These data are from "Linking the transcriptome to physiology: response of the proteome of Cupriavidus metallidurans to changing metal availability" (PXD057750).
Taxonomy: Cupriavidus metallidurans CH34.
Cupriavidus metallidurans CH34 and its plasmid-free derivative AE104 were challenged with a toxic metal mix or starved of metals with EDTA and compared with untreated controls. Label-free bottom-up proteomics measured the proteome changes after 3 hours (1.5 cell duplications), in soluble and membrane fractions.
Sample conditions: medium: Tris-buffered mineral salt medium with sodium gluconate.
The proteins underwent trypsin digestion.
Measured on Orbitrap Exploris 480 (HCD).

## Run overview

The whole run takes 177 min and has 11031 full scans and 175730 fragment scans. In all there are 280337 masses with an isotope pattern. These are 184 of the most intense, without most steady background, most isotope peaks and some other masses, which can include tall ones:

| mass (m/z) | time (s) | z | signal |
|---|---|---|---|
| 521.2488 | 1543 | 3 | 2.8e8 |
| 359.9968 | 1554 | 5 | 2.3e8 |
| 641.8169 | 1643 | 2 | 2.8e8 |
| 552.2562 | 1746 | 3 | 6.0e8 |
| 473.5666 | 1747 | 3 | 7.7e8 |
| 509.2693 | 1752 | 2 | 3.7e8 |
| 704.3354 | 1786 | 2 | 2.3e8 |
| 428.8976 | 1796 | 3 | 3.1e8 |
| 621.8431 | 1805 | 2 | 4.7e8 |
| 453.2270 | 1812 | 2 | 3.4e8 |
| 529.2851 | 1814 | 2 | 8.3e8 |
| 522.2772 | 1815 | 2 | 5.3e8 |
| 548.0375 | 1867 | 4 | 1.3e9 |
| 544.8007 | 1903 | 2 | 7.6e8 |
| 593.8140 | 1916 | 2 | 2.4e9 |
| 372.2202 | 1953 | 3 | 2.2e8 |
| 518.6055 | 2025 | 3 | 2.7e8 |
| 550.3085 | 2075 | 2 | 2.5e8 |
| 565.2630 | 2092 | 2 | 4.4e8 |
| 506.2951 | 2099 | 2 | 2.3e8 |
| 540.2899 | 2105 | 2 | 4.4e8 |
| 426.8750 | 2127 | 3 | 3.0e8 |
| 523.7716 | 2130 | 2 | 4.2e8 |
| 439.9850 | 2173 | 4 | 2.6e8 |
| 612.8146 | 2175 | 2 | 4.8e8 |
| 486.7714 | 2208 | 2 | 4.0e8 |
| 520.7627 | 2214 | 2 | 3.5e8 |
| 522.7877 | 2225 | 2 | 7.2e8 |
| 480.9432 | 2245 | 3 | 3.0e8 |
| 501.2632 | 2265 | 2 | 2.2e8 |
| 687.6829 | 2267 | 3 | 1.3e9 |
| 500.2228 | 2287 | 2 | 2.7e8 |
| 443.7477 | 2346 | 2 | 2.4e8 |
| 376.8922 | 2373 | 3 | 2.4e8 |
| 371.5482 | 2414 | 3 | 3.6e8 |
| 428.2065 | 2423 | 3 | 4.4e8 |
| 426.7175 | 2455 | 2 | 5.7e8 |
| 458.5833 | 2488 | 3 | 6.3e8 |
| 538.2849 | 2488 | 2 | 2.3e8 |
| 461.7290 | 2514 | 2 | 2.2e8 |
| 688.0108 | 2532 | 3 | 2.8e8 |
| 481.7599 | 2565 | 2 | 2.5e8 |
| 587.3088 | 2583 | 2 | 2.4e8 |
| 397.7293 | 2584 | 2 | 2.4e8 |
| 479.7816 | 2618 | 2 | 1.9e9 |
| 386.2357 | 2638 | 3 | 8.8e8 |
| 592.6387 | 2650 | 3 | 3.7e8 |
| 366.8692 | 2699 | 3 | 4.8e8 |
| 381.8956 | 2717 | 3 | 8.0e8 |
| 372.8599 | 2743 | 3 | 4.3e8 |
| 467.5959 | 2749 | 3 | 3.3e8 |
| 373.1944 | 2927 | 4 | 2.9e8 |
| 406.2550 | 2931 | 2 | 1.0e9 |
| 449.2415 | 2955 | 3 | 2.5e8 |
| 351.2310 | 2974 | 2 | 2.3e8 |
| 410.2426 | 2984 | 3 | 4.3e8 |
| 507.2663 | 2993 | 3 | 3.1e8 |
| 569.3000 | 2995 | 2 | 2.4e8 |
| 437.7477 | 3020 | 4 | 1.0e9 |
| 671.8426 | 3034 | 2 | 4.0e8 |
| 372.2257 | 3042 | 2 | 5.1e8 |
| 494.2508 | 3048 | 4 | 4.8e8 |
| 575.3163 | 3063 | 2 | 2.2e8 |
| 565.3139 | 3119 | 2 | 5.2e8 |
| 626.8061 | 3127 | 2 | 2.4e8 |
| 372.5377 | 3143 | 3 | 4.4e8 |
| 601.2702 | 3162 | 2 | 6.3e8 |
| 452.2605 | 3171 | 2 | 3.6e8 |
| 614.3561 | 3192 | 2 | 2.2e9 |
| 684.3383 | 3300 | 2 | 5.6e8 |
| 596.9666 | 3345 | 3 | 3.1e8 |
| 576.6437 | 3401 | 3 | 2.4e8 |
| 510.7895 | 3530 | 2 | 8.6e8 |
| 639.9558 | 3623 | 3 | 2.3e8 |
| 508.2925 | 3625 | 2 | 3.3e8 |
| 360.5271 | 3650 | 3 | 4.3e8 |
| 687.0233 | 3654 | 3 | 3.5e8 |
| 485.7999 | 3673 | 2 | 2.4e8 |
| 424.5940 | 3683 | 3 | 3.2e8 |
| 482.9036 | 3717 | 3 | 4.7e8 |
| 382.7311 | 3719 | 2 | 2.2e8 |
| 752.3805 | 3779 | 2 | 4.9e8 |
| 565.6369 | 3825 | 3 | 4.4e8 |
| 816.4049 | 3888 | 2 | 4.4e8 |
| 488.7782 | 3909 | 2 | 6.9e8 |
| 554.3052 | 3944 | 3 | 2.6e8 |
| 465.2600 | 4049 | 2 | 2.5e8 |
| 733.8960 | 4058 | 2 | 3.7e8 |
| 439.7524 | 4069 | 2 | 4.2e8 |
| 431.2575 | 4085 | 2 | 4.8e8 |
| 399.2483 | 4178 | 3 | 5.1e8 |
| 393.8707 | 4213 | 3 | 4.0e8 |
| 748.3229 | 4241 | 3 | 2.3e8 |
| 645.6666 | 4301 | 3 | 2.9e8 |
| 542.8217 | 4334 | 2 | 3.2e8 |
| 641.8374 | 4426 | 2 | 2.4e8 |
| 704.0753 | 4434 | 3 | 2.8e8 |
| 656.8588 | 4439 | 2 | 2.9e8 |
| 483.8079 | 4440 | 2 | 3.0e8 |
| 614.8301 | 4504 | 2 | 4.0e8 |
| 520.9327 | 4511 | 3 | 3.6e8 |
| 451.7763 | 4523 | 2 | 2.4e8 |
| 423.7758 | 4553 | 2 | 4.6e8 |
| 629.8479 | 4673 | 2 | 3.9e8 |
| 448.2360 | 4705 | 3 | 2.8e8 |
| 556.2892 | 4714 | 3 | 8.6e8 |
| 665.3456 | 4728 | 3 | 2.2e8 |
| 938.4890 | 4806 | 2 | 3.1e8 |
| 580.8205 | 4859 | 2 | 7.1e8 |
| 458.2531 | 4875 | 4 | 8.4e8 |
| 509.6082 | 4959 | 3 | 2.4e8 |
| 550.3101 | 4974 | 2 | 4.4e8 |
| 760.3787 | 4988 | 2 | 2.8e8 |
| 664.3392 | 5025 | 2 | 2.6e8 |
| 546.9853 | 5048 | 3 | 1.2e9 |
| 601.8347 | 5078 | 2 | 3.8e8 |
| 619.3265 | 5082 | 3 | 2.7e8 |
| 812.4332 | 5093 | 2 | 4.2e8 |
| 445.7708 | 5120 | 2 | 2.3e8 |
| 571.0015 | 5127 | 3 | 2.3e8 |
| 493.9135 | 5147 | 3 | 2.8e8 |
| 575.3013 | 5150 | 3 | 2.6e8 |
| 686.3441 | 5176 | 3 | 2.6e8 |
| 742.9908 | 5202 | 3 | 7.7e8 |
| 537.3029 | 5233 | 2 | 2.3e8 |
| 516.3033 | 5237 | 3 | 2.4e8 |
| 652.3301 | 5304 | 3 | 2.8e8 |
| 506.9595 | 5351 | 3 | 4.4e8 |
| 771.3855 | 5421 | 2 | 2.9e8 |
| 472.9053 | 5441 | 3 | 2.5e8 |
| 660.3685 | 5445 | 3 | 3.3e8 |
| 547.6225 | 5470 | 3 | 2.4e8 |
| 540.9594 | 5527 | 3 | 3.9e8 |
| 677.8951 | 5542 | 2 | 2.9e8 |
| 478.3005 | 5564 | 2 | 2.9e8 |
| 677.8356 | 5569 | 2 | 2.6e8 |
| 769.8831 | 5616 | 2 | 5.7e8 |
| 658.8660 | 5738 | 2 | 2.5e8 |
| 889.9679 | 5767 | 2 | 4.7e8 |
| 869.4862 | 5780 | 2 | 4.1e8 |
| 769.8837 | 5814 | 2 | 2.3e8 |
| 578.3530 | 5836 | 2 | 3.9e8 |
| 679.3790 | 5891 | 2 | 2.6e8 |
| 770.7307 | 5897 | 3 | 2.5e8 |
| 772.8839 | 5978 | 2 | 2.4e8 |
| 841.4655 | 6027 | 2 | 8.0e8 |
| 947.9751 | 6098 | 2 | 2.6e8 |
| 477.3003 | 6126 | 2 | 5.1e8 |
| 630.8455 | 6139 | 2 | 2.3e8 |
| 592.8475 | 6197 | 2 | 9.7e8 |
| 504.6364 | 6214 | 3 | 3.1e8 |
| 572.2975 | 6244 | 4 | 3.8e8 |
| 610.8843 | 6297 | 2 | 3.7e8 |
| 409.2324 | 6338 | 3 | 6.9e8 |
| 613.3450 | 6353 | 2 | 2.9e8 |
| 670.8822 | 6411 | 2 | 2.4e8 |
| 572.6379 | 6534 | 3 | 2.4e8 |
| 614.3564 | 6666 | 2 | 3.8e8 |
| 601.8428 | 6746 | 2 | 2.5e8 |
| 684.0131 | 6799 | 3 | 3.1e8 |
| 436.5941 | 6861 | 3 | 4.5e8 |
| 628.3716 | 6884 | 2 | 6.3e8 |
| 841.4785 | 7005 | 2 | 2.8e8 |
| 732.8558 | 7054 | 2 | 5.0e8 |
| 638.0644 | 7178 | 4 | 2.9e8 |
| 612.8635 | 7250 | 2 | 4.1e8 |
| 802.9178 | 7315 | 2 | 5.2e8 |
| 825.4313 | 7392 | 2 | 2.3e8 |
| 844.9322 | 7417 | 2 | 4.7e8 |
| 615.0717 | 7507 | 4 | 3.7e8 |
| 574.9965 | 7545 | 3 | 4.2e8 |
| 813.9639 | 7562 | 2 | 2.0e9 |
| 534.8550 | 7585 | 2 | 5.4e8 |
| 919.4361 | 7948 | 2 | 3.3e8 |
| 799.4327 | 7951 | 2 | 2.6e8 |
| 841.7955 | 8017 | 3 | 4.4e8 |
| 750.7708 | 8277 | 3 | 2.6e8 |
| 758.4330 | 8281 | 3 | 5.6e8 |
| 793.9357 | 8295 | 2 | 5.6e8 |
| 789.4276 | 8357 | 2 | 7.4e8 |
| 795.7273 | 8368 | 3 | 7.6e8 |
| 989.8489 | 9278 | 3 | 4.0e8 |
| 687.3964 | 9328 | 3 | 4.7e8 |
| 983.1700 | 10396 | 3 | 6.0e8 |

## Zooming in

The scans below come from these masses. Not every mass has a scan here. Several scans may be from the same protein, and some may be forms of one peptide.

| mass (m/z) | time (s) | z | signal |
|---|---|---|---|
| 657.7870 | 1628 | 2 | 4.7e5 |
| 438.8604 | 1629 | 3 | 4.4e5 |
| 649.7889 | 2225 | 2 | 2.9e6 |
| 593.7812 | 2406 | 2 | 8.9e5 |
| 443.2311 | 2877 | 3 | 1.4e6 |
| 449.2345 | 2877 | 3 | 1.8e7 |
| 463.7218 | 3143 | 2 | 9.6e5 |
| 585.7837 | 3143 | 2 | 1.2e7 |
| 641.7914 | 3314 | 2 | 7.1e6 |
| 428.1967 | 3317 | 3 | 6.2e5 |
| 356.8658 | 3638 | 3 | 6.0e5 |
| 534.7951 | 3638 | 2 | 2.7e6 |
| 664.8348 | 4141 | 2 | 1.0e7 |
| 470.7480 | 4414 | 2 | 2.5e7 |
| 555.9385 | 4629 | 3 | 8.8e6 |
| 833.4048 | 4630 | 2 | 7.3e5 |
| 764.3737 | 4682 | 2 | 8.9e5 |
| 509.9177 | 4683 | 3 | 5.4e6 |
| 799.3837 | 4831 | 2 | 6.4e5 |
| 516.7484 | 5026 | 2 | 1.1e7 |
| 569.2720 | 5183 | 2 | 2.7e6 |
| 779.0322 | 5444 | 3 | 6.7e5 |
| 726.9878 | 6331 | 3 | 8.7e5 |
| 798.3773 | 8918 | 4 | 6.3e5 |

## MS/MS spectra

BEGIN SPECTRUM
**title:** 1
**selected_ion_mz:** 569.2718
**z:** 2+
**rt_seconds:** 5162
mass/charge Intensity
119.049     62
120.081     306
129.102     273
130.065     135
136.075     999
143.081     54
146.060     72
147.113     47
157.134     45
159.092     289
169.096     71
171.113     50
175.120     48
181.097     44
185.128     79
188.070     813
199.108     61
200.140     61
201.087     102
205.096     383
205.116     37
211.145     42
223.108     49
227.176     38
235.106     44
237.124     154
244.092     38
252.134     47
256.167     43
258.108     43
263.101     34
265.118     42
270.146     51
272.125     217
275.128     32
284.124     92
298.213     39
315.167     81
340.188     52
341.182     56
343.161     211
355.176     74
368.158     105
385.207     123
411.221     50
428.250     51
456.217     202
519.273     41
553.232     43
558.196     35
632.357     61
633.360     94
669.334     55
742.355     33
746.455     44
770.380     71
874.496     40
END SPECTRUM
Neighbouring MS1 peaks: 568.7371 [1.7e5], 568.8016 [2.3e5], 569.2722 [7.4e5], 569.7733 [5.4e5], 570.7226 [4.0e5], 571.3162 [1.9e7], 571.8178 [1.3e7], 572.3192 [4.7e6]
What it could be:
1) AKDPAWTYW (0.65)
Protein: Soluble lytic murein transglycosylase (Rmet_0176, Q1LS14), if the peptide is right
Marked peaks: [(136.075, "imm(Y)"), (159.092, "imm(W)"), (200.140, "b2"), (205.096, "y1"), (284.124, "DPA internal"), (315.167, "b3"), (341.182, "KDP internal"), (355.176, "PAW internal"), (368.158, "y2"), (669.334, "b6"), (770.380, "b7")]

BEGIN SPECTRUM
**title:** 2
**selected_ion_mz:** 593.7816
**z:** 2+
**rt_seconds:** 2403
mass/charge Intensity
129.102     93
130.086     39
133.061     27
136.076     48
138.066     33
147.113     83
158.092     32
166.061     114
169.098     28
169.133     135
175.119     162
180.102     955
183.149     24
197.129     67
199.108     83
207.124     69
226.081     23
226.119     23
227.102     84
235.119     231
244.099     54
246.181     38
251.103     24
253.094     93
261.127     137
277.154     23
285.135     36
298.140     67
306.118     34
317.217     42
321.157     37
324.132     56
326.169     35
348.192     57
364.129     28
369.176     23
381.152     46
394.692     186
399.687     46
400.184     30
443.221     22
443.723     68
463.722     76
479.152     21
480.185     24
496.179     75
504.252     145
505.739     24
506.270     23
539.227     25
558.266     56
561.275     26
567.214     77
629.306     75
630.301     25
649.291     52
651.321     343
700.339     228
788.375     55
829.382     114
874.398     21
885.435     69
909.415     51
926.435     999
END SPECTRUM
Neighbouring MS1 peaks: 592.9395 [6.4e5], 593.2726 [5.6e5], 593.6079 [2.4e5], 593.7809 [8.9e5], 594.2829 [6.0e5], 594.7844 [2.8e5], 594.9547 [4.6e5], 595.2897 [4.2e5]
What it could be:
1) LM(+15.99)PEAAGYYR (0.99)
Protein: Soluble lytic murein transglycosylase (Rmet_0176, Q1LS14)
Marked peaks: [(136.076, "imm(Y)"), (158.092, "y1-NH3"), (175.119, "y1"), (197.129, "b2-CH4SO"), (261.127, "b2"), (298.140, "PEA internal"), (321.157, "y2-NH3"), (369.176, "PEAA internal"), (463.722, "y8++"), (558.266, "b5"), (700.339, "y6"), (829.382, "y7"), (909.415, "y8-NH3"), (926.435, "y8")]

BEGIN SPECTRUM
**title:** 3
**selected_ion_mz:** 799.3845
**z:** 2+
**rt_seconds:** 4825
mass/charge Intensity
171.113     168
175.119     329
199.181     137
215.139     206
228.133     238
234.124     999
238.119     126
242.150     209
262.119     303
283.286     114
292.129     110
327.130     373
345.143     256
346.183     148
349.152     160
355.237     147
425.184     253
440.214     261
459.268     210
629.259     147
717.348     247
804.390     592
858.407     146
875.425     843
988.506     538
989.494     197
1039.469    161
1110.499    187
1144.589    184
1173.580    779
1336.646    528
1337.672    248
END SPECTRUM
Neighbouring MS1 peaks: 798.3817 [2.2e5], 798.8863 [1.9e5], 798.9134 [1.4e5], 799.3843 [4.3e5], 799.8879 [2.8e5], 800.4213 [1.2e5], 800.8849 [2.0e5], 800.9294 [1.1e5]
What it could be:
1) NFYGQLASEELGNR (0.99)
Protein: Soluble lytic murein transglycosylase (Rmet_0176, Q1LS14)
Marked peaks: [(171.113, "LG internal"), (175.119, "y1"), (234.124, "a2"), (242.150, "QL internal"), (262.119, "b2"), (346.183, "y3"), (349.152, "YGQ internal"), (425.184, "b3"), (459.268, "y4"), (717.348, "y6"), (804.390, "y7"), (858.407, "y8-NH3"), (875.425, "y8"), (988.506, "y9"), (1173.580, "y11"), (1336.646, "y12")]

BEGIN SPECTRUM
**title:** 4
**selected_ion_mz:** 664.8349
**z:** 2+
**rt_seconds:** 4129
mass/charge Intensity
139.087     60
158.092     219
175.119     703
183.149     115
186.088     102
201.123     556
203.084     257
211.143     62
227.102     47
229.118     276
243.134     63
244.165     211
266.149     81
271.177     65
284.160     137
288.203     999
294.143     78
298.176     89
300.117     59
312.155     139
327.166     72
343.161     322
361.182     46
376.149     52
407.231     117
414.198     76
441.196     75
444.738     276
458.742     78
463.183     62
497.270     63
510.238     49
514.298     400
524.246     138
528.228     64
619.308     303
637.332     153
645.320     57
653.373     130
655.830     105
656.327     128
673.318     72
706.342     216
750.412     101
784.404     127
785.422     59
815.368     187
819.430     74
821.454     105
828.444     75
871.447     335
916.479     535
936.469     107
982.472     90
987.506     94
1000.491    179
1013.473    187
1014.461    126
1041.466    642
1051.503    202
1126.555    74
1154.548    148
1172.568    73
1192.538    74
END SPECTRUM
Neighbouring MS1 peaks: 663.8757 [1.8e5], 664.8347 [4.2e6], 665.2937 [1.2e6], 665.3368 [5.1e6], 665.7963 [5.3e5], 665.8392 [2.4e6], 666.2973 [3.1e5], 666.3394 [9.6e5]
What it could be:
1) (-17.03)-QSIESMRPELR (0.99)
Protein: Soluble lytic murein transglycosylase (Rmet_0176, Q1LS14)
Marked peaks: [(158.092, "y1-NH3"), (175.119, "y1"), (201.123, "SI internal"), (227.102, "PE internal"), (243.134, "IE internal"), (271.177, "y2-NH3"), (284.160, "a3"), (288.203, "y2"), (294.143, "b3-H2O"), (312.155, "b3"), (441.196, "b4"), (444.738, "y7++"), (497.270, "y4-NH3"), (514.298, "y4"), (528.228, "b5"), (653.373, "y5-NH3"), (655.830, "precursor-H2O++"), (656.327, "precursor-NH3++"), (815.368, "b7"), (871.447, "y7-NH3"), (1000.491, "y8-NH3"), (1013.473, "a9"), (1041.466, "b9"), (1126.555, "a10"), (1154.548, "b10")]

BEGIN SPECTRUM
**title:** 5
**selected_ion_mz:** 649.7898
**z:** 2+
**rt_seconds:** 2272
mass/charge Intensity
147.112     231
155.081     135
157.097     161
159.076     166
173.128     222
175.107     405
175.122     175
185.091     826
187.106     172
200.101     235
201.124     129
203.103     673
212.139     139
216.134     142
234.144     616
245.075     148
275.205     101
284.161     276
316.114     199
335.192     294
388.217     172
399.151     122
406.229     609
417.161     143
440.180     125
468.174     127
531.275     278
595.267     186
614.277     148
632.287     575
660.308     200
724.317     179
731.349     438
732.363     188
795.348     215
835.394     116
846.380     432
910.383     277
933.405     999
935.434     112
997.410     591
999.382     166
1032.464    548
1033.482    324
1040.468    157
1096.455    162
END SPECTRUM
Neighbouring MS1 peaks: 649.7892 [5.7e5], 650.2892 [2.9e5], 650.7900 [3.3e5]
What it could be:
1) TTVSDAEAM(+15.99)AMR (0.55)
2) TTVSDAEAMAM(+15.99)R (0.45)
The peaks do not settle the modification site.
Protein: Soluble lytic murein transglycosylase (Rmet_0176, Q1LS14)
Marked peaks (first sequence): [(175.107, "a2"), (175.122, "y1"), (185.091, "b2-H2O"), (203.103, "b2"), (284.161, "b3-H2O"), (316.114, "DAE internal"), (531.275, "y5-CH4SO"), (595.267, "y5"), (724.317, "y6"), (731.349, "y7-CH4SO"), (795.348, "y7"), (846.380, "y8-CH4SO"), (910.383, "y8"), (933.405, "y9-CH4SO"), (997.410, "y9"), (1096.455, "y10")]

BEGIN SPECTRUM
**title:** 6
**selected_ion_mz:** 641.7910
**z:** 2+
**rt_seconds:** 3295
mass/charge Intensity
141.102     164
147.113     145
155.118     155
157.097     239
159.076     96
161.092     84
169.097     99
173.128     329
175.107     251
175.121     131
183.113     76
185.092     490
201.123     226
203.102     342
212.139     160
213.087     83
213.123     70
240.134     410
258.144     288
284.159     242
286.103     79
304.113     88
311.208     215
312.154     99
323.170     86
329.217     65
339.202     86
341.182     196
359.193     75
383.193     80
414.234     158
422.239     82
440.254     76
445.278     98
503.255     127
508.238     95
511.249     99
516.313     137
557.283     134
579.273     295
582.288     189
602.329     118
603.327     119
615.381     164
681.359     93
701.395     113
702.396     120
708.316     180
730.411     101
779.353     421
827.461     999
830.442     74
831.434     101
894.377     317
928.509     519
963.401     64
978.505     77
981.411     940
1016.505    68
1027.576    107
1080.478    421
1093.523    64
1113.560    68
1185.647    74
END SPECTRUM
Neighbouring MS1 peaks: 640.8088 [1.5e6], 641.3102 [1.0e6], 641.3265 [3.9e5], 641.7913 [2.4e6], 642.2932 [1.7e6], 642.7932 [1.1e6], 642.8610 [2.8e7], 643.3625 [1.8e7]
What it could be:
1) TTVSDAEAMAMR (0.99)
Protein: Soluble lytic murein transglycosylase (Rmet_0176, Q1LS14)
Marked peaks: [(175.107, "a2"), (175.121, "y1"), (185.092, "b2-H2O"), (203.102, "b2"), (284.159, "b3-H2O"), (508.238, "y4"), (579.273, "y5"), (708.316, "y6"), (779.353, "y7"), (894.377, "y8"), (963.401, "y9-H2O"), (981.411, "y9"), (1080.478, "y10")]
Probable co-eluting peptide: TSDFEVVGEAAR, charge 2, m/z 640.81; its peaks: b3 304.113, y5 503.255, y6 602.329, y7 701.395

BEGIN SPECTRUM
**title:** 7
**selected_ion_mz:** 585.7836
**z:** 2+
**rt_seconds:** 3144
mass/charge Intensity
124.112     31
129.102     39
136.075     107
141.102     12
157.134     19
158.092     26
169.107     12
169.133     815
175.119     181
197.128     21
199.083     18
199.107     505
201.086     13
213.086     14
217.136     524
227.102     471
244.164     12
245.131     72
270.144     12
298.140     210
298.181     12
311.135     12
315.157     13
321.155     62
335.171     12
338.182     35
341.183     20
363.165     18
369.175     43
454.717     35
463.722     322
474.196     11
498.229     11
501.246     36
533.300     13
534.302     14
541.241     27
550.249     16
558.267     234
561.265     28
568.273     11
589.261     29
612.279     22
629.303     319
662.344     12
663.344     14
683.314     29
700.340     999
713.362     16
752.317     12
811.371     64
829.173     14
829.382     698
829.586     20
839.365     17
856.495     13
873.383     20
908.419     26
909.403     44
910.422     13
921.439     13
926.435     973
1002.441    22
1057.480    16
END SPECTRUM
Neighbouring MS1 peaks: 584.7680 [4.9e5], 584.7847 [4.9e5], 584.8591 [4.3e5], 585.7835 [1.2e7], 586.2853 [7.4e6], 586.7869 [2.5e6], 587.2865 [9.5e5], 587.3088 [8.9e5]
Against scan 2, the neutral mass is about 16.00 Da lighter. Recurring here: that scan's y1, y6, y7, y8 and y8++. Shifted by that mass: that scan's b2 to 245.131.
What it could be:
1) LMPEAAGYYR (0.99)
Protein: Soluble lytic murein transglycosylase (Rmet_0176, Q1LS14)
Marked peaks: [(136.075, "imm(Y)"), (158.092, "y1-NH3"), (175.119, "y1"), (199.107, "PE-CO internal"), (201.086, "EA internal"), (217.136, "a2"), (227.102, "PE internal"), (245.131, "b2"), (298.140, "PEA internal"), (315.157, "y5++"), (321.155, "y2-NH3"), (338.182, "y2"), (363.165, "AAGY internal"), (369.175, "PEAA internal"), (454.717, "y8-H2O++"), (463.722, "y8++"), (501.246, "y3"), (541.241, "y4-NH3"), (558.267, "y4"), (589.261, "PEAAGY internal"), (612.279, "y5-NH3"), (629.303, "y5"), (683.314, "y6-NH3"), (700.340, "y6"), (811.371, "y7-H2O"), (829.382, "y7"), (908.419, "y8-H2O"), (909.403, "y8-NH3"), (926.435, "y8"), (1057.480, "y9")]

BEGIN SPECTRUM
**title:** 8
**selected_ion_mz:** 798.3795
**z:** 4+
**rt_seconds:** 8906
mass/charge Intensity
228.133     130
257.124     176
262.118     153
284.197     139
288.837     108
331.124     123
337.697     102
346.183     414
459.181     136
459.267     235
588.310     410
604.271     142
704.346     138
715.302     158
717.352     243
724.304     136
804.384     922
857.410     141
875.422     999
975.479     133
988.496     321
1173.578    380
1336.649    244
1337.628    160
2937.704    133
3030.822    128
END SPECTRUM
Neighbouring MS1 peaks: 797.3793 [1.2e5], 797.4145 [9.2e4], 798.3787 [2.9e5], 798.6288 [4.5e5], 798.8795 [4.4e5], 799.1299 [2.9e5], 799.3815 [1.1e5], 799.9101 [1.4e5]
Against scan 3, this peptide measures about 1592.73 Da heavier. Shared peaks include scan 3's y3, y4, y6, y7, y8, y9, y11 and y12.
What it could be:
1) GSDAQQQFQSIAGQFNFYGQLASEELGNR (0.90)
Protein: Soluble lytic murein transglycosylase (Rmet_0176, Q1LS14)
Marked peaks: [(257.124, "QQ internal"), (262.118, "FN internal"), (331.124, "b4"), (346.183, "y3"), (459.181, "b5"), (459.267, "y4"), (588.310, "y5"), (715.302, "b7"), (717.352, "y6"), (804.384, "y7"), (857.410, "y8-H2O"), (875.422, "y8"), (988.496, "y9"), (1173.578, "y11"), (1336.649, "y12")]

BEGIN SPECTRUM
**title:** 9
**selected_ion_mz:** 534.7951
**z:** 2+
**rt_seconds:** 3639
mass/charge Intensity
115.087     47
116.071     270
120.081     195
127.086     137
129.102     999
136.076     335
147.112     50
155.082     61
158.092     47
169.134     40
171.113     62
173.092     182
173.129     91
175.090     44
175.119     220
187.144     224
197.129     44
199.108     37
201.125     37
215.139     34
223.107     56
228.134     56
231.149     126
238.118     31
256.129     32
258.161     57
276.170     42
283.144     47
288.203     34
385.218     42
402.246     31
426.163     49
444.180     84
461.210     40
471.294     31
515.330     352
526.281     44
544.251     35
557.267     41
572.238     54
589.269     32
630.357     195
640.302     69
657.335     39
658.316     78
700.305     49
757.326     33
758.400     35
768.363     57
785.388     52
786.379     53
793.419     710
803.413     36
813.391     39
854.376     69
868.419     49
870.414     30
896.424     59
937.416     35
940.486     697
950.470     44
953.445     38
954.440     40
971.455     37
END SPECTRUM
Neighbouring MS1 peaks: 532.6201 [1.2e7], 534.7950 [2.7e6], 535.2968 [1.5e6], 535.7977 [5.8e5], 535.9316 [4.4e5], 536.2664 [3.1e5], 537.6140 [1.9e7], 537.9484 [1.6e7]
What it could be:
1) KFYDLNLR (0.99)
Protein: Soluble lytic murein transglycosylase (Rmet_0176, Q1LS14)
Marked peaks: [(120.081, "imm(F)"), (136.076, "imm(Y)"), (158.092, "y1-NH3"), (175.119, "y1"), (228.134, "LN internal"), (258.161, "b2-H2O"), (276.170, "b2"), (288.203, "y2"), (385.218, "y3-NH3"), (402.246, "y3"), (426.163, "FYD internal"), (515.330, "y4"), (526.281, "precursor-NH3++"), (630.357, "y5"), (793.419, "y6"), (940.486, "y7")]

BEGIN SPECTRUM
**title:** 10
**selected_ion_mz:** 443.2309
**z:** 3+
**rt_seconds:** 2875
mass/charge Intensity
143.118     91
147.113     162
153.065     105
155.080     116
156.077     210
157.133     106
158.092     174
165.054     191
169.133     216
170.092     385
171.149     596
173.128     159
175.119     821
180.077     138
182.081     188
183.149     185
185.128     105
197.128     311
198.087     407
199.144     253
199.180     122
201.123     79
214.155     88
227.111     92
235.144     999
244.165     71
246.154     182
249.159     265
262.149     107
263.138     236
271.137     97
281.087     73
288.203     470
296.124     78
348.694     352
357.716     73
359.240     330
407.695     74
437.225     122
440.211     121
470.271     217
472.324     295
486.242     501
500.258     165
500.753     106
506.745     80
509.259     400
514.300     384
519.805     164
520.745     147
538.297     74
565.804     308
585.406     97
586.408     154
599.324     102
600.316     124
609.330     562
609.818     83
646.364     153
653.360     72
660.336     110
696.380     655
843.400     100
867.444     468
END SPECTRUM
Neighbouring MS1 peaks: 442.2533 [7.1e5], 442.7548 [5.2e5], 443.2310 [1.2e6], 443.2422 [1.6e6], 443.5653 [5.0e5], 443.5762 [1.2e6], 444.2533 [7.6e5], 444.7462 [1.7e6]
Relative to scan 4, the neutral mass is about 0.98 Da lighter. Shared peaks include scan 4's y1, y2 and y4. Moved by the same mass: that scan's b4 to 440.211.
What it could be:
1) QS(-18.01)IESMRPELR (0.90)
Protein: Soluble lytic murein transglycosylase (Rmet_0176, Q1LS14)
Marked peaks: [(158.092, "y1-NH3"), (170.092, "a2"), (175.119, "y1"), (180.077, "b2-H2O"), (198.087, "b2"), (288.203, "y2"), (407.695, "b7++"), (437.225, "precursor-H2O+++"), (440.211, "b4"), (500.258, "y8-H2O++"), (500.753, "y8-NH3++"), (509.259, "y8++"), (514.300, "y4"), (520.745, "b9++"), (565.804, "y9++"), (600.316, "y10++"), (653.360, "y5-NH3")]

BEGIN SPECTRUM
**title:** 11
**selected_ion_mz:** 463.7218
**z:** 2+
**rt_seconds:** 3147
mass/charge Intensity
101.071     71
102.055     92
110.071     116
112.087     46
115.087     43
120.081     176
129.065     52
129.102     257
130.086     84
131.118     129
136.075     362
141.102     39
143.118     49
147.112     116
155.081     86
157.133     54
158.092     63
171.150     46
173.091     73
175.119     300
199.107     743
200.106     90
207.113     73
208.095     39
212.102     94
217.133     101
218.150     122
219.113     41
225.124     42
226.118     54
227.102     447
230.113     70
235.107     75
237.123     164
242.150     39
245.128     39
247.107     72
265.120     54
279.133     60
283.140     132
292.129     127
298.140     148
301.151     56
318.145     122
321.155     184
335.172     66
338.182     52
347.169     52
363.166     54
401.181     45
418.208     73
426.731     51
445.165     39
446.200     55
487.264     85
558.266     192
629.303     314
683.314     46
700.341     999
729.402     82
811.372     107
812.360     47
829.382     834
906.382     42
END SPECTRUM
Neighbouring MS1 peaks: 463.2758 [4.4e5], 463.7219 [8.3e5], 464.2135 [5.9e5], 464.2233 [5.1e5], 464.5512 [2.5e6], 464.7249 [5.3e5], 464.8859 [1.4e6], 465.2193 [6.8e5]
Against scan 7, this peptide measures about 244.12 Da lighter. The two peak together, so the shorter may have broken off the longer in the ion source. Recurring here: that scan's y1, y2, y4, y5, y6 and y7.
What it could be:
1) PEAAGYYR (0.99)
Protein: Soluble lytic murein transglycosylase (Rmet_0176, Q1LS14)
Marked peaks: [(101.071, "AG-CO internal"), (102.055, "imm(E)"), (112.087, "imm(R-NH3)"), (129.065, "AG internal"), (136.075, "imm(Y)"), (158.092, "y1-NH3"), (175.119, "y1"), (199.107, "a2"), (227.102, "b2"), (292.129, "AGY internal"), (298.140, "b3"), (321.155, "y2-NH3"), (338.182, "y2"), (363.166, "AAGY internal"), (558.266, "y4"), (629.303, "y5"), (683.314, "y6-NH3"), (700.341, "y6"), (811.372, "y7-H2O"), (812.360, "y7-NH3"), (829.382, "y7")]

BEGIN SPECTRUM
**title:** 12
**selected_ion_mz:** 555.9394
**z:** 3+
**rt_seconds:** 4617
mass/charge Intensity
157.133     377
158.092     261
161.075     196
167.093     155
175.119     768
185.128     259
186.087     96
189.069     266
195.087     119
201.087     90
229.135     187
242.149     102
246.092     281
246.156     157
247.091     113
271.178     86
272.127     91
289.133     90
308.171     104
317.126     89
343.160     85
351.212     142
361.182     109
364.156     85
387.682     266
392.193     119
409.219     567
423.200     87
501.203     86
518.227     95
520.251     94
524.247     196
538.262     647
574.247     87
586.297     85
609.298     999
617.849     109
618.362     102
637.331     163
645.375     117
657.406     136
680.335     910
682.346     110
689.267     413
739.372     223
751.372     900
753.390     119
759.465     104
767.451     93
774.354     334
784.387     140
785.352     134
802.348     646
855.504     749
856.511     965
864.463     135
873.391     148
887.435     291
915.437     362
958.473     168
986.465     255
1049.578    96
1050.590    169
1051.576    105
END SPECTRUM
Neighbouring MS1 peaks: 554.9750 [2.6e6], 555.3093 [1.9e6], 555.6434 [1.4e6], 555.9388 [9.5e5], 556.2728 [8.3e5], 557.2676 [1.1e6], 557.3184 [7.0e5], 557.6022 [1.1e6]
What it could be:
1) GMNDRDLLAAAEYAR (0.99)
Protein: Soluble lytic murein transglycosylase (Rmet_0176, Q1LS14)
Marked peaks: [(157.133, "LA-CO internal"), (158.092, "y1-NH3"), (161.075, "a2"), (175.119, "y1"), (185.128, "LA internal"), (189.069, "b2"), (201.087, "AE internal"), (246.092, "MN internal"), (246.156, "y2"), (343.160, "AAAE internal"), (392.193, "y3-NH3"), (409.219, "y3"), (501.203, "NDRD internal"), (520.251, "y4-H2O"), (538.262, "y4"), (609.298, "y5"), (680.335, "y6"), (682.346, "y12++"), (689.267, "b6"), (739.372, "y13++"), (751.372, "y7"), (774.354, "a7"), (802.348, "b7"), (864.463, "y8"), (887.435, "a8"), (915.437, "b8"), (958.473, "a9"), (986.465, "b9")]

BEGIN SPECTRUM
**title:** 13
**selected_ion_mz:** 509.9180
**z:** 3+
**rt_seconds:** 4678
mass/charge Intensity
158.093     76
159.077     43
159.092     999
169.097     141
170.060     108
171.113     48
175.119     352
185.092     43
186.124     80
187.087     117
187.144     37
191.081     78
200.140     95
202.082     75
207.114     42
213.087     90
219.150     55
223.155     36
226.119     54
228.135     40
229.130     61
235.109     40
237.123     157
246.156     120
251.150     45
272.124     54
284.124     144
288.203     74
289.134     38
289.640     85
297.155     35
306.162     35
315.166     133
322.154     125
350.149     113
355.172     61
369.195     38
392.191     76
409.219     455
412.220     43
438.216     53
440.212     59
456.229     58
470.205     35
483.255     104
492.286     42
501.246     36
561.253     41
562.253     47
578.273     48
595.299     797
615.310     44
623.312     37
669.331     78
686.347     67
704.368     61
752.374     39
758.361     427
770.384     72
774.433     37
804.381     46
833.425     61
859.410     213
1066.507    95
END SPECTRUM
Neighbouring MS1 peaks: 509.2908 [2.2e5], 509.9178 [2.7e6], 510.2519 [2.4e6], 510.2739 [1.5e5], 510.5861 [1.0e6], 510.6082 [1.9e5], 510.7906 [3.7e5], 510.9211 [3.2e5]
What it could be:
1) AKDPAWTYWYAR (0.99)
Protein: Soluble lytic murein transglycosylase (Rmet_0176, Q1LS14)
Marked peaks: [(158.093, "y1-NH3"), (159.092, "imm(W)"), (169.097, "PA internal"), (175.119, "y1"), (185.092, "DP-CO internal"), (200.140, "b2"), (207.114, "YA-CO internal"), (213.087, "DP internal"), (229.130, "y2-NH3"), (235.109, "YA internal"), (246.156, "y2"), (284.124, "DPA internal"), (289.640, "y4-NH3++"), (297.155, "b3-H2O"), (315.166, "b3"), (322.154, "YW-CO internal"), (350.149, "YW internal"), (392.191, "y3-NH3"), (409.219, "y3"), (412.220, "b4"), (470.205, "DPAW internal"), (483.255, "b5"), (578.273, "y4-NH3"), (595.299, "y4"), (669.331, "b6"), (752.374, "b7-H2O"), (758.361, "y5"), (770.384, "b7"), (859.410, "y6")]

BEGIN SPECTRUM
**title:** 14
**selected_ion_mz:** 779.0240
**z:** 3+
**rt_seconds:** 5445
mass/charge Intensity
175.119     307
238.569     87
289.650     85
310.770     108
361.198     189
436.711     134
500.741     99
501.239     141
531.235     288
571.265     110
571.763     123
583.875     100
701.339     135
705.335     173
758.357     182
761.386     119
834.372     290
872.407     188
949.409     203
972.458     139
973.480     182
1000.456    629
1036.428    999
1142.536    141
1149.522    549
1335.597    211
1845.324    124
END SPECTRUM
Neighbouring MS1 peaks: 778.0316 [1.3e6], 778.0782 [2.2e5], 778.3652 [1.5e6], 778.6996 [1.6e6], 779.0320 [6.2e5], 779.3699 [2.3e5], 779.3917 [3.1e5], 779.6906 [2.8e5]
What it could be:
1) RQMDLGGNQWLSDESQEWR (0.99)
Protein: Soluble lytic murein transglycosylase (Rmet_0176, Q1LS14)
Marked peaks: [(175.119, "y1"), (361.198, "y2"), (436.711, "b8++"), (500.741, "b9++"), (531.235, "b4"), (701.339, "b6"), (705.335, "y5"), (758.357, "b7"), (834.372, "y6"), (872.407, "b8"), (949.409, "y7"), (1000.456, "b9"), (1036.428, "y8"), (1149.522, "y9"), (1335.597, "y10")]

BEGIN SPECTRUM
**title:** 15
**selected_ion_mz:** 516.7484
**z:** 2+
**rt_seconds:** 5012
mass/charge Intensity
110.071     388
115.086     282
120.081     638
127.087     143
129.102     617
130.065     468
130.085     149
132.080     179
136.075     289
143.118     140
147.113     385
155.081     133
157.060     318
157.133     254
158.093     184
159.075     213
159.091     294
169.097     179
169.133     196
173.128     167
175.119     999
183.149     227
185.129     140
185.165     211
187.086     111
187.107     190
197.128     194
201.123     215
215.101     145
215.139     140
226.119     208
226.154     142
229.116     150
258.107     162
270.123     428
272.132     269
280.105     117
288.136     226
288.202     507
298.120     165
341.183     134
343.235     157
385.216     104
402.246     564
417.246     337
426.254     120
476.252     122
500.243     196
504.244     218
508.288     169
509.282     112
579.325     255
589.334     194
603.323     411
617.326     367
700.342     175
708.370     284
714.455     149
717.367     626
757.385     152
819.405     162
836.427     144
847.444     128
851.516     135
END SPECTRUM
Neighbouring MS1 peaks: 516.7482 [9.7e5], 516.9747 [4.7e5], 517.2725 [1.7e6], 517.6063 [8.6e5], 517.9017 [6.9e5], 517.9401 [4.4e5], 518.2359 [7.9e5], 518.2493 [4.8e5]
What it could be:
1) EWNWELR (0.99)
Protein: Soluble lytic murein transglycosylase (Rmet_0176, Q1LS14)
Marked peaks: [(158.093, "y1-NH3"), (159.091, "imm(W)"), (175.119, "y1"), (288.136, "a2"), (288.202, "y2"), (298.120, "b2-H2O"), (417.246, "y3"), (603.323, "y4"), (700.342, "y5-NH3"), (717.367, "y5")]

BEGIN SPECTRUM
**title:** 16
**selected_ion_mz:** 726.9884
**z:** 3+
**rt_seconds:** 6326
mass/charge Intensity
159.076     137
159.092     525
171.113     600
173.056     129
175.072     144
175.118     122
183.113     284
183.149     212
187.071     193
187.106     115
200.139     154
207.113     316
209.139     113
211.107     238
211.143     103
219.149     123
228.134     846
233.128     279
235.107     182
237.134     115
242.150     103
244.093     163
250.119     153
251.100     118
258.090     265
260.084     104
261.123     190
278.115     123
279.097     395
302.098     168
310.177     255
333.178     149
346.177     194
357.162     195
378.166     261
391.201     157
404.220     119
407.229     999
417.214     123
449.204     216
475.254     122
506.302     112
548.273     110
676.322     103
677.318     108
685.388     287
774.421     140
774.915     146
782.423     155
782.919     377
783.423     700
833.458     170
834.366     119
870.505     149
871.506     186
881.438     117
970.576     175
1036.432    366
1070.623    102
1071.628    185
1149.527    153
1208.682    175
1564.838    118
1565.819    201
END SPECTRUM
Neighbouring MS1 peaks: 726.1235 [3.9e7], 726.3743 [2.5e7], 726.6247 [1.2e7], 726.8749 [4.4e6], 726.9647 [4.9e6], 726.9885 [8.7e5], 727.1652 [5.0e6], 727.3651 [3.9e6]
Relative to scan 14, this peptide measures about 156.11 Da lighter. Shared peaks include scan 14's y1, y6, y8 and y9.
What it could be:
1) QMDLGGNQWLSDESQEWR (0.60)
Protein: Soluble lytic murein transglycosylase (Rmet_0176, Q1LS14), if the peptide is right
Marked peaks: [(159.092, "imm(W)"), (175.118, "y1"), (834.366, "y6"), (1036.432, "y8"), (1149.527, "y9")]
Probable co-eluting peptide: AVYDVLGADGEFVPC(+57.02)VHTVGKPLAAGEK, charge 4, m/z 725.62; its peaks: b2 171.113, y3 333.178, b4 449.204, y5 475.254, b5 548.273, y7 685.388, y9 870.505, y11 1070.623

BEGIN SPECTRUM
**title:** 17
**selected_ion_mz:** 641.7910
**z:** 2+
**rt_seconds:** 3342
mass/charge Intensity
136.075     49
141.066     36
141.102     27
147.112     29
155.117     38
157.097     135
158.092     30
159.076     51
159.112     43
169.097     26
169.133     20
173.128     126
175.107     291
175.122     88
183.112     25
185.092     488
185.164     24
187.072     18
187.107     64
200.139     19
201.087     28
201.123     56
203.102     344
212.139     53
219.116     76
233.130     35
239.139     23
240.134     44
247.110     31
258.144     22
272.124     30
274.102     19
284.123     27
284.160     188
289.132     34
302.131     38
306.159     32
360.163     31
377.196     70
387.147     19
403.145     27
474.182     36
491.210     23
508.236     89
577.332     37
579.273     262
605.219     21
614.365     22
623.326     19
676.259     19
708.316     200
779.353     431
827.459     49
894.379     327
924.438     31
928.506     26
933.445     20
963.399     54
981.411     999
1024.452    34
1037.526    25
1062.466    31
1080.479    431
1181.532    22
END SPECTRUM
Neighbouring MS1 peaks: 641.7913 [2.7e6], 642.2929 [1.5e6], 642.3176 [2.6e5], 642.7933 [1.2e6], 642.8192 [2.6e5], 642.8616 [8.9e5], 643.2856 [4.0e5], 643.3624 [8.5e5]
The same precursor as scan 6. Shared peaks include that scan's b2, y4, y5, y6, y7, y8, y9 and y10.
What it could be:
1) TTVSDAEAMAMR (0.99)
Protein: Soluble lytic murein transglycosylase (Rmet_0176, Q1LS14)
Marked peaks: [(158.092, "y1-NH3"), (159.076, "DA-CO internal"), (159.112, "VS-CO internal"), (169.097, "VS-H2O internal"), (173.128, "TV-CO internal"), (175.107, "a2"), (183.112, "TV-H2O internal"), (185.092, "b2-H2O"), (187.072, "DA internal"), (187.107, "VS internal"), (201.087, "AE internal"), (201.123, "TV internal"), (203.102, "b2"), (272.124, "AEA internal"), (274.102, "SDA internal"), (284.160, "b3-H2O"), (289.132, "y2-NH3"), (306.159, "y2"), (377.196, "y3"), (403.145, "SDAE internal"), (491.210, "y9++"), (508.236, "y4"), (579.273, "y5"), (708.316, "y6"), (779.353, "y7"), (894.379, "y8"), (963.399, "y9-H2O"), (981.411, "y9"), (1062.466, "y10-H2O"), (1080.479, "y10"), (1181.532, "y11")]

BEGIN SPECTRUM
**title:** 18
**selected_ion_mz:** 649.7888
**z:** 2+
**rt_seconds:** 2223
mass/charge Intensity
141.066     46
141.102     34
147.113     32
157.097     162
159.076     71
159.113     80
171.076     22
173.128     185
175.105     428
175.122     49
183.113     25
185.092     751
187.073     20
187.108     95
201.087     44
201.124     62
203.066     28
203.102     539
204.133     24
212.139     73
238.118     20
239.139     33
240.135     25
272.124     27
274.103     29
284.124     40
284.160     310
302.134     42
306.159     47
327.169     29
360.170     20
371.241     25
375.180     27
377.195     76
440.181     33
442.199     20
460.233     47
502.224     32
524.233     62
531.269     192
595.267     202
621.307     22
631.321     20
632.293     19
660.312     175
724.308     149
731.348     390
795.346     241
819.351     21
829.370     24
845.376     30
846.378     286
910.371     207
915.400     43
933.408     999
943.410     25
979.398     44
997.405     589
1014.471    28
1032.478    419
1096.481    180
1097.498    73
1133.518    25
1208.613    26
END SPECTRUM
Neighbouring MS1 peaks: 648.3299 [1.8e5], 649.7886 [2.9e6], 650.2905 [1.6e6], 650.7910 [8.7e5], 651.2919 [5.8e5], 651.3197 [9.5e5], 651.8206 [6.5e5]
Relative to scan 6, the neutral mass is about 16.00 Da heavier. The peaks in common include scan 6's b2 and y1. Shifted by that mass: scan 6's y4 to 524.233, y5 to 595.267, y6 to 724.308, y7 to 795.346, y8 to 910.371.
What it could be:
1) TTVSDAEAM(+15.99)AMR (0.99)
Protein: Soluble lytic murein transglycosylase (Rmet_0176, Q1LS14)
Marked peaks: [(159.113, "VS-CO internal"), (173.128, "TV-CO internal"), (175.105, "a2"), (175.122, "y1"), (183.113, "TV-H2O internal"), (185.092, "b2-H2O"), (187.108, "VS internal"), (201.087, "AE internal"), (201.124, "TV internal"), (203.066, "SD internal"), (203.102, "b2"), (272.124, "AEA internal"), (274.103, "SDA internal"), (284.124, "VSD-H2O internal"), (284.160, "b3-H2O"), (302.134, "VSD internal"), (306.159, "y2"), (360.170, "y3-NH3"), (377.195, "y3"), (460.233, "y4-CH4SO"), (524.233, "y4"), (531.269, "y5-CH4SO"), (595.267, "y5"), (660.312, "y6-CH4SO"), (724.308, "y6"), (731.348, "y7-CH4SO"), (795.346, "y7"), (846.378, "y8-CH4SO"), (910.371, "y8"), (933.408, "y9-CH4SO"), (979.398, "y9-H2O"), (997.405, "y9"), (1032.478, "y10-CH4SO"), (1096.481, "y10"), (1133.518, "y11-CH4SO")]

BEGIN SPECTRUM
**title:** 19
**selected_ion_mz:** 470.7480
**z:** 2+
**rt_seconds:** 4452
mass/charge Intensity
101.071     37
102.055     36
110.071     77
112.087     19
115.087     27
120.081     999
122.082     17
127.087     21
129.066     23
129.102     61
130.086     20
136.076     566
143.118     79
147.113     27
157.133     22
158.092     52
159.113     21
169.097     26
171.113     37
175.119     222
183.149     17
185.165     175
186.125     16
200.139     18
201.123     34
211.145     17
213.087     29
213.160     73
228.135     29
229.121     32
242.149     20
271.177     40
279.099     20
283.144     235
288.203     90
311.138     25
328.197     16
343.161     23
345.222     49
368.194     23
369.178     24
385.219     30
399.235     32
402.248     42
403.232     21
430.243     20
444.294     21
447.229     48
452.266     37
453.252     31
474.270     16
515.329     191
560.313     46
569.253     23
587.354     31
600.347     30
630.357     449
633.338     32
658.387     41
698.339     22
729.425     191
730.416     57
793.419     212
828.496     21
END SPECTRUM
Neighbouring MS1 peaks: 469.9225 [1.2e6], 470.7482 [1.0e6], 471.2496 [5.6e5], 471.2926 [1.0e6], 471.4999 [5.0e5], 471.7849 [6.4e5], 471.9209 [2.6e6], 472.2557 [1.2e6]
Relative to scan 9, this peptide measures about 128.09 Da lighter. Shared peaks include that scan's y1, y2, y3, y4, y5 and y6.
What it could be:
1) FYDLNLR (0.99)
Protein: Soluble lytic murein transglycosylase (Rmet_0176, Q1LS14)
Marked peaks: [(112.087, "imm(R-NH3)"), (120.081, "imm(F)"), (136.076, "imm(Y)"), (158.092, "y1-NH3"), (175.119, "y1"), (200.139, "LN-CO internal"), (228.135, "LN internal"), (271.177, "y2-NH3"), (279.099, "YD internal"), (283.144, "a2"), (288.203, "y2"), (311.138, "b2"), (343.161, "DLN internal"), (385.219, "y3-NH3"), (402.248, "y3"), (515.329, "y4"), (630.357, "y5"), (793.419, "y6")]
Probable co-eluting peptide: LVAALEGLR, charge 2, m/z 471.29; its peaks: b2 213.160, y3 345.222, y4 474.270, y5 587.354, y6 658.387, y7 729.425, y8 828.496

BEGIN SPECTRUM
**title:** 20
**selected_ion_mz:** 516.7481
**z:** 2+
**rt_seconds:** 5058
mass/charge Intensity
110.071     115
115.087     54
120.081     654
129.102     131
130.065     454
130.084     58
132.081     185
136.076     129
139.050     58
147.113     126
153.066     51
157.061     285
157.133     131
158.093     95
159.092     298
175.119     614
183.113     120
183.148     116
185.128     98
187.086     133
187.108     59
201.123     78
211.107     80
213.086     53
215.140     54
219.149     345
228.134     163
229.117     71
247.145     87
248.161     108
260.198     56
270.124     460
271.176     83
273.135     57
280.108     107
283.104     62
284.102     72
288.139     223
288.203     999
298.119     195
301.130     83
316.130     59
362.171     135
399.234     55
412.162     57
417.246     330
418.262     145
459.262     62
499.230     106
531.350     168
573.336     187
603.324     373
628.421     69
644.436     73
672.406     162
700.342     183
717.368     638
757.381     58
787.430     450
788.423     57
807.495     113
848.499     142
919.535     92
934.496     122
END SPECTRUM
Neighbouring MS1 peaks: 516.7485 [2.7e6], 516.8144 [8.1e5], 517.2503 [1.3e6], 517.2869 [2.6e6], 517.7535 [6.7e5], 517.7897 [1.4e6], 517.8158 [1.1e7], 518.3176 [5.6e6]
Same precursor as scan 15. The peaks in common include scan 15's y1, y2, y3, y4 and y5.
What it could be:
1) EWNWELR (0.99)
Protein: Soluble lytic murein transglycosylase (Rmet_0176, Q1LS14)
Marked peaks: [(158.093, "y1-NH3"), (159.092, "imm(W)"), (175.119, "y1"), (271.176, "y2-NH3"), (288.203, "y2"), (298.119, "b2-H2O"), (316.130, "b2"), (399.234, "y3-H2O"), (412.162, "b3-H2O"), (417.246, "y3"), (603.324, "y4"), (700.342, "y5-NH3"), (717.368, "y5")]
Probable co-eluting peptide: VFDVAVDIR, charge 2, m/z 517.29; its peaks: b2 247.145, b3 362.171, y5 573.336, y6 672.406, y7 787.430, y8 934.496

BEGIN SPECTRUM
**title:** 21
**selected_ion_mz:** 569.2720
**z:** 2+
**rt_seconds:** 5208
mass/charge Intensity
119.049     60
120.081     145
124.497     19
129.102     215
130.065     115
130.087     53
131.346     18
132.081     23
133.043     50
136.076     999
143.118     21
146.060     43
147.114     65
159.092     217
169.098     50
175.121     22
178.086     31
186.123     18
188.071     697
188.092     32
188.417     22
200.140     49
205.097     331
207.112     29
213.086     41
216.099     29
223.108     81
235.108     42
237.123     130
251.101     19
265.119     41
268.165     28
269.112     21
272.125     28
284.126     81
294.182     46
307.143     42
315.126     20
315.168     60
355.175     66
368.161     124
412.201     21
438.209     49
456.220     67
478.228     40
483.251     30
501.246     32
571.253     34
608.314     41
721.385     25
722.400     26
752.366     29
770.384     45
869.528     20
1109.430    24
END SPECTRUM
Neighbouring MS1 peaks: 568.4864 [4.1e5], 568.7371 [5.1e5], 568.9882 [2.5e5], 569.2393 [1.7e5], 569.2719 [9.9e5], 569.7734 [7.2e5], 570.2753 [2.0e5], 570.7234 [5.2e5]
Compared with scan 13, this peptide measures about 390.20 Da lighter. Shared peaks include that scan's b2, b3, b5 and b7. Shifted by that mass: scan 13's y4 to 205.097 (y1 here), y5 to 368.161 (y2 here).
What it could be:
1) AKDPAWTYW (0.98)
Protein: Soluble lytic murein transglycosylase (Rmet_0176, Q1LS14)
Marked peaks: [(136.076, "imm(Y)"), (159.092, "imm(W)"), (169.098, "PA internal"), (200.140, "b2"), (205.097, "y1"), (213.086, "DP internal"), (237.123, "TY-CO internal"), (265.119, "TY internal"), (284.126, "DPA internal"), (315.168, "b3"), (355.175, "PAW internal"), (368.161, "y2"), (483.251, "b5"), (752.366, "b7-H2O"), (770.384, "b7")]

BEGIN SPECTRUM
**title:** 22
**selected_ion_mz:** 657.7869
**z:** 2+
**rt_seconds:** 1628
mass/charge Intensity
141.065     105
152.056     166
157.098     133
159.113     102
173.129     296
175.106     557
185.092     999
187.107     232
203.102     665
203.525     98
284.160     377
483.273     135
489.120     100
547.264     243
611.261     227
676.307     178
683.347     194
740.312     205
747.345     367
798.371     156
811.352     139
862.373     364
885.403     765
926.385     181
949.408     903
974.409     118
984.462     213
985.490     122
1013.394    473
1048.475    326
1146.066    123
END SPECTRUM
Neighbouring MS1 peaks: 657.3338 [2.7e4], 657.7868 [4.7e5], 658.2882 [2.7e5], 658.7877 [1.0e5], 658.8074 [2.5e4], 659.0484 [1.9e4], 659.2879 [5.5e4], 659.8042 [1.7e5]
Relative to scan 18, this peptide measures about 16.00 Da heavier. Shared peaks include scan 18's b2. Moved by the same mass: scan 18's y5 to 611.261, y6 to 740.312, y7 to 811.352, y8 to 926.385, y9 to 1013.394.
What it could be:
1) TTVSDAEAM(+15.99)AM(+15.99)R (0.99)
Protein: Soluble lytic murein transglycosylase (Rmet_0176, Q1LS14)
Marked peaks: [(159.113, "VS-CO internal"), (175.106, "a2"), (185.092, "b2-H2O"), (187.107, "VS internal"), (203.102, "b2"), (284.160, "b3-H2O"), (547.264, "y5-CH4SO"), (611.261, "y5"), (676.307, "y6-CH4SO"), (740.312, "y6"), (747.345, "y7-CH4SO"), (811.352, "y7"), (862.373, "y8-CH4SO"), (926.385, "y8"), (949.408, "y9-CH4SO"), (1013.394, "y9"), (1048.475, "y10-CH4SO")]

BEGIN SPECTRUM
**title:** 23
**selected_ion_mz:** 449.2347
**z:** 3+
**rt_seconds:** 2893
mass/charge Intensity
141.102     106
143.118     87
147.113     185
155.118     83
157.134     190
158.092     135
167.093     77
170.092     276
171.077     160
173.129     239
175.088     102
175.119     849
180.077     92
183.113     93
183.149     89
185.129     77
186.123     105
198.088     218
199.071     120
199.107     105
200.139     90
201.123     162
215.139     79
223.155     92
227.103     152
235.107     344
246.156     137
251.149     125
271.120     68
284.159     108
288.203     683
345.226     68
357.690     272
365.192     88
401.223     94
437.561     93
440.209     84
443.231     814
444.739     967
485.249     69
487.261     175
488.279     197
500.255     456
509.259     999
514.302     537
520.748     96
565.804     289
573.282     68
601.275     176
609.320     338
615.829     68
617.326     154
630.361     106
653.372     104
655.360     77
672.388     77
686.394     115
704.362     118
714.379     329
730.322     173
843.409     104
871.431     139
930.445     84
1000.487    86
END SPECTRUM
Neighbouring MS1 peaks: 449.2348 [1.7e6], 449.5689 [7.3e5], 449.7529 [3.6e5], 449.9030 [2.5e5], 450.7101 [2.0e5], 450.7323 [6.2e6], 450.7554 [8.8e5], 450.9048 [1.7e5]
Against scan 4, this peptide measures about 17.03 Da heavier. The peaks in common include that scan's y1, y2, y4 and y7++.
What it could be:
1) QSIESMRPELR (0.99)
Protein: Soluble lytic murein transglycosylase (Rmet_0176, Q1LS14)
Marked peaks: [(158.092, "y1-NH3"), (173.129, "SI-CO internal"), (175.119, "y1"), (183.113, "SI-H2O internal"), (198.088, "b2-H2O"), (199.071, "b2-NH3"), (199.107, "PE-CO internal"), (201.123, "SI internal"), (227.103, "PE internal"), (288.203, "y2"), (401.223, "y6++"), (440.209, "b4-H2O"), (443.231, "precursor-H2O+++"), (444.739, "y7++"), (500.255, "y8-H2O++"), (509.259, "y8++"), (514.302, "y4"), (520.748, "b9-H2O++"), (565.804, "y9++"), (609.320, "y10++"), (653.372, "y5-NH3"), (1000.487, "y8-NH3")]

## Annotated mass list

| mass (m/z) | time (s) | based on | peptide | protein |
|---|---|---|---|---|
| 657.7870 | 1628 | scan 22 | TTVSDAEAM(+15.99)AM(+15.99)R | Soluble lytic murein transglycosylase (Q1LS14) |
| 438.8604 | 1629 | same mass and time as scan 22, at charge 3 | TTVSDAEAM(+15.99)AM(+15.99)R | Soluble lytic murein transglycosylase (Q1LS14) |
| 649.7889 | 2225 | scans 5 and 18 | TTVSDAEAM(+15.99)AMR | Soluble lytic murein transglycosylase (Q1LS14) |
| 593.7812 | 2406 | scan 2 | LM(+15.99)PEAAGYYR | Soluble lytic murein transglycosylase (Q1LS14) |
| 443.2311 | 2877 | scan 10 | QS(-18.01)IESMRPELR | Soluble lytic murein transglycosylase (Q1LS14) |
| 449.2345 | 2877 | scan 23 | QSIESMRPELR | Soluble lytic murein transglycosylase (Q1LS14) |
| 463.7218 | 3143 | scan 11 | PEAAGYYR | Soluble lytic murein transglycosylase (Q1LS14) |
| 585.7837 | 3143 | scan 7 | LMPEAAGYYR | Soluble lytic murein transglycosylase (Q1LS14) |
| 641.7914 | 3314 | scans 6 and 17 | TTVSDAEAMAMR | Soluble lytic murein transglycosylase (Q1LS14) |
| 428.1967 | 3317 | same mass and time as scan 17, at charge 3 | TTVSDAEAMAMR | Soluble lytic murein transglycosylase (Q1LS14) |
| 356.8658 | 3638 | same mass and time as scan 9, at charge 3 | KFYDLNLR | Soluble lytic murein transglycosylase (Q1LS14) |
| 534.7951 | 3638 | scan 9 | KFYDLNLR | Soluble lytic murein transglycosylase (Q1LS14) |
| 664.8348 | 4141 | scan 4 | (-17.03)-QSIESMRPELR | Soluble lytic murein transglycosylase (Q1LS14) |
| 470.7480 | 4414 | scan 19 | FYDLNLR | Soluble lytic murein transglycosylase (Q1LS14) |
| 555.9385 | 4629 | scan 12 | GMNDRDLLAAAEYAR | Soluble lytic murein transglycosylase (Q1LS14) |
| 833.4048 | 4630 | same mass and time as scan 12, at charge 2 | GMNDRDLLAAAEYAR | Soluble lytic murein transglycosylase (Q1LS14) |
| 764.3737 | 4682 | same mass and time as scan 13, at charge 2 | AKDPAWTYWYAR | Soluble lytic murein transglycosylase (Q1LS14) |
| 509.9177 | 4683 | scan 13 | AKDPAWTYWYAR | Soluble lytic murein transglycosylase (Q1LS14) |
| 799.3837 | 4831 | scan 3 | NFYGQLASEELGNR | Soluble lytic murein transglycosylase (Q1LS14) |
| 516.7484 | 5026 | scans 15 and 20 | EWNWELR | Soluble lytic murein transglycosylase (Q1LS14) |
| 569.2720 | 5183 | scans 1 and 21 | AKDPAWTYW | Soluble lytic murein transglycosylase (Q1LS14) |
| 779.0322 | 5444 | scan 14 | RQMDLGGNQWLSDESQEWR | Soluble lytic murein transglycosylase (Q1LS14) |
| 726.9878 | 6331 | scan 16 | QMDLGGNQWLSDESQEWR (uncertain) | Soluble lytic murein transglycosylase (Q1LS14), if the peptide is right |
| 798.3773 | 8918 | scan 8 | GSDAQQQFQSIAGQFNFYGQLASEELGNR | Soluble lytic murein transglycosylase (Q1LS14) |

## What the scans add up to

- Scans 2, 3, 4, 5, 6, 7, 8, 9, 10, 11, 12, 13, 14, 15, 17, 18, 19, 20, 21, 22 and 23: 13 peptides of Soluble lytic murein transglycosylase (Rmet_0176, Q1LS14). These scans cover residues 290-318, 333-355, 363-391, 398-409, 419-426 and 432-453 of its 655 residues. Scans 1 and 16 may belong here too.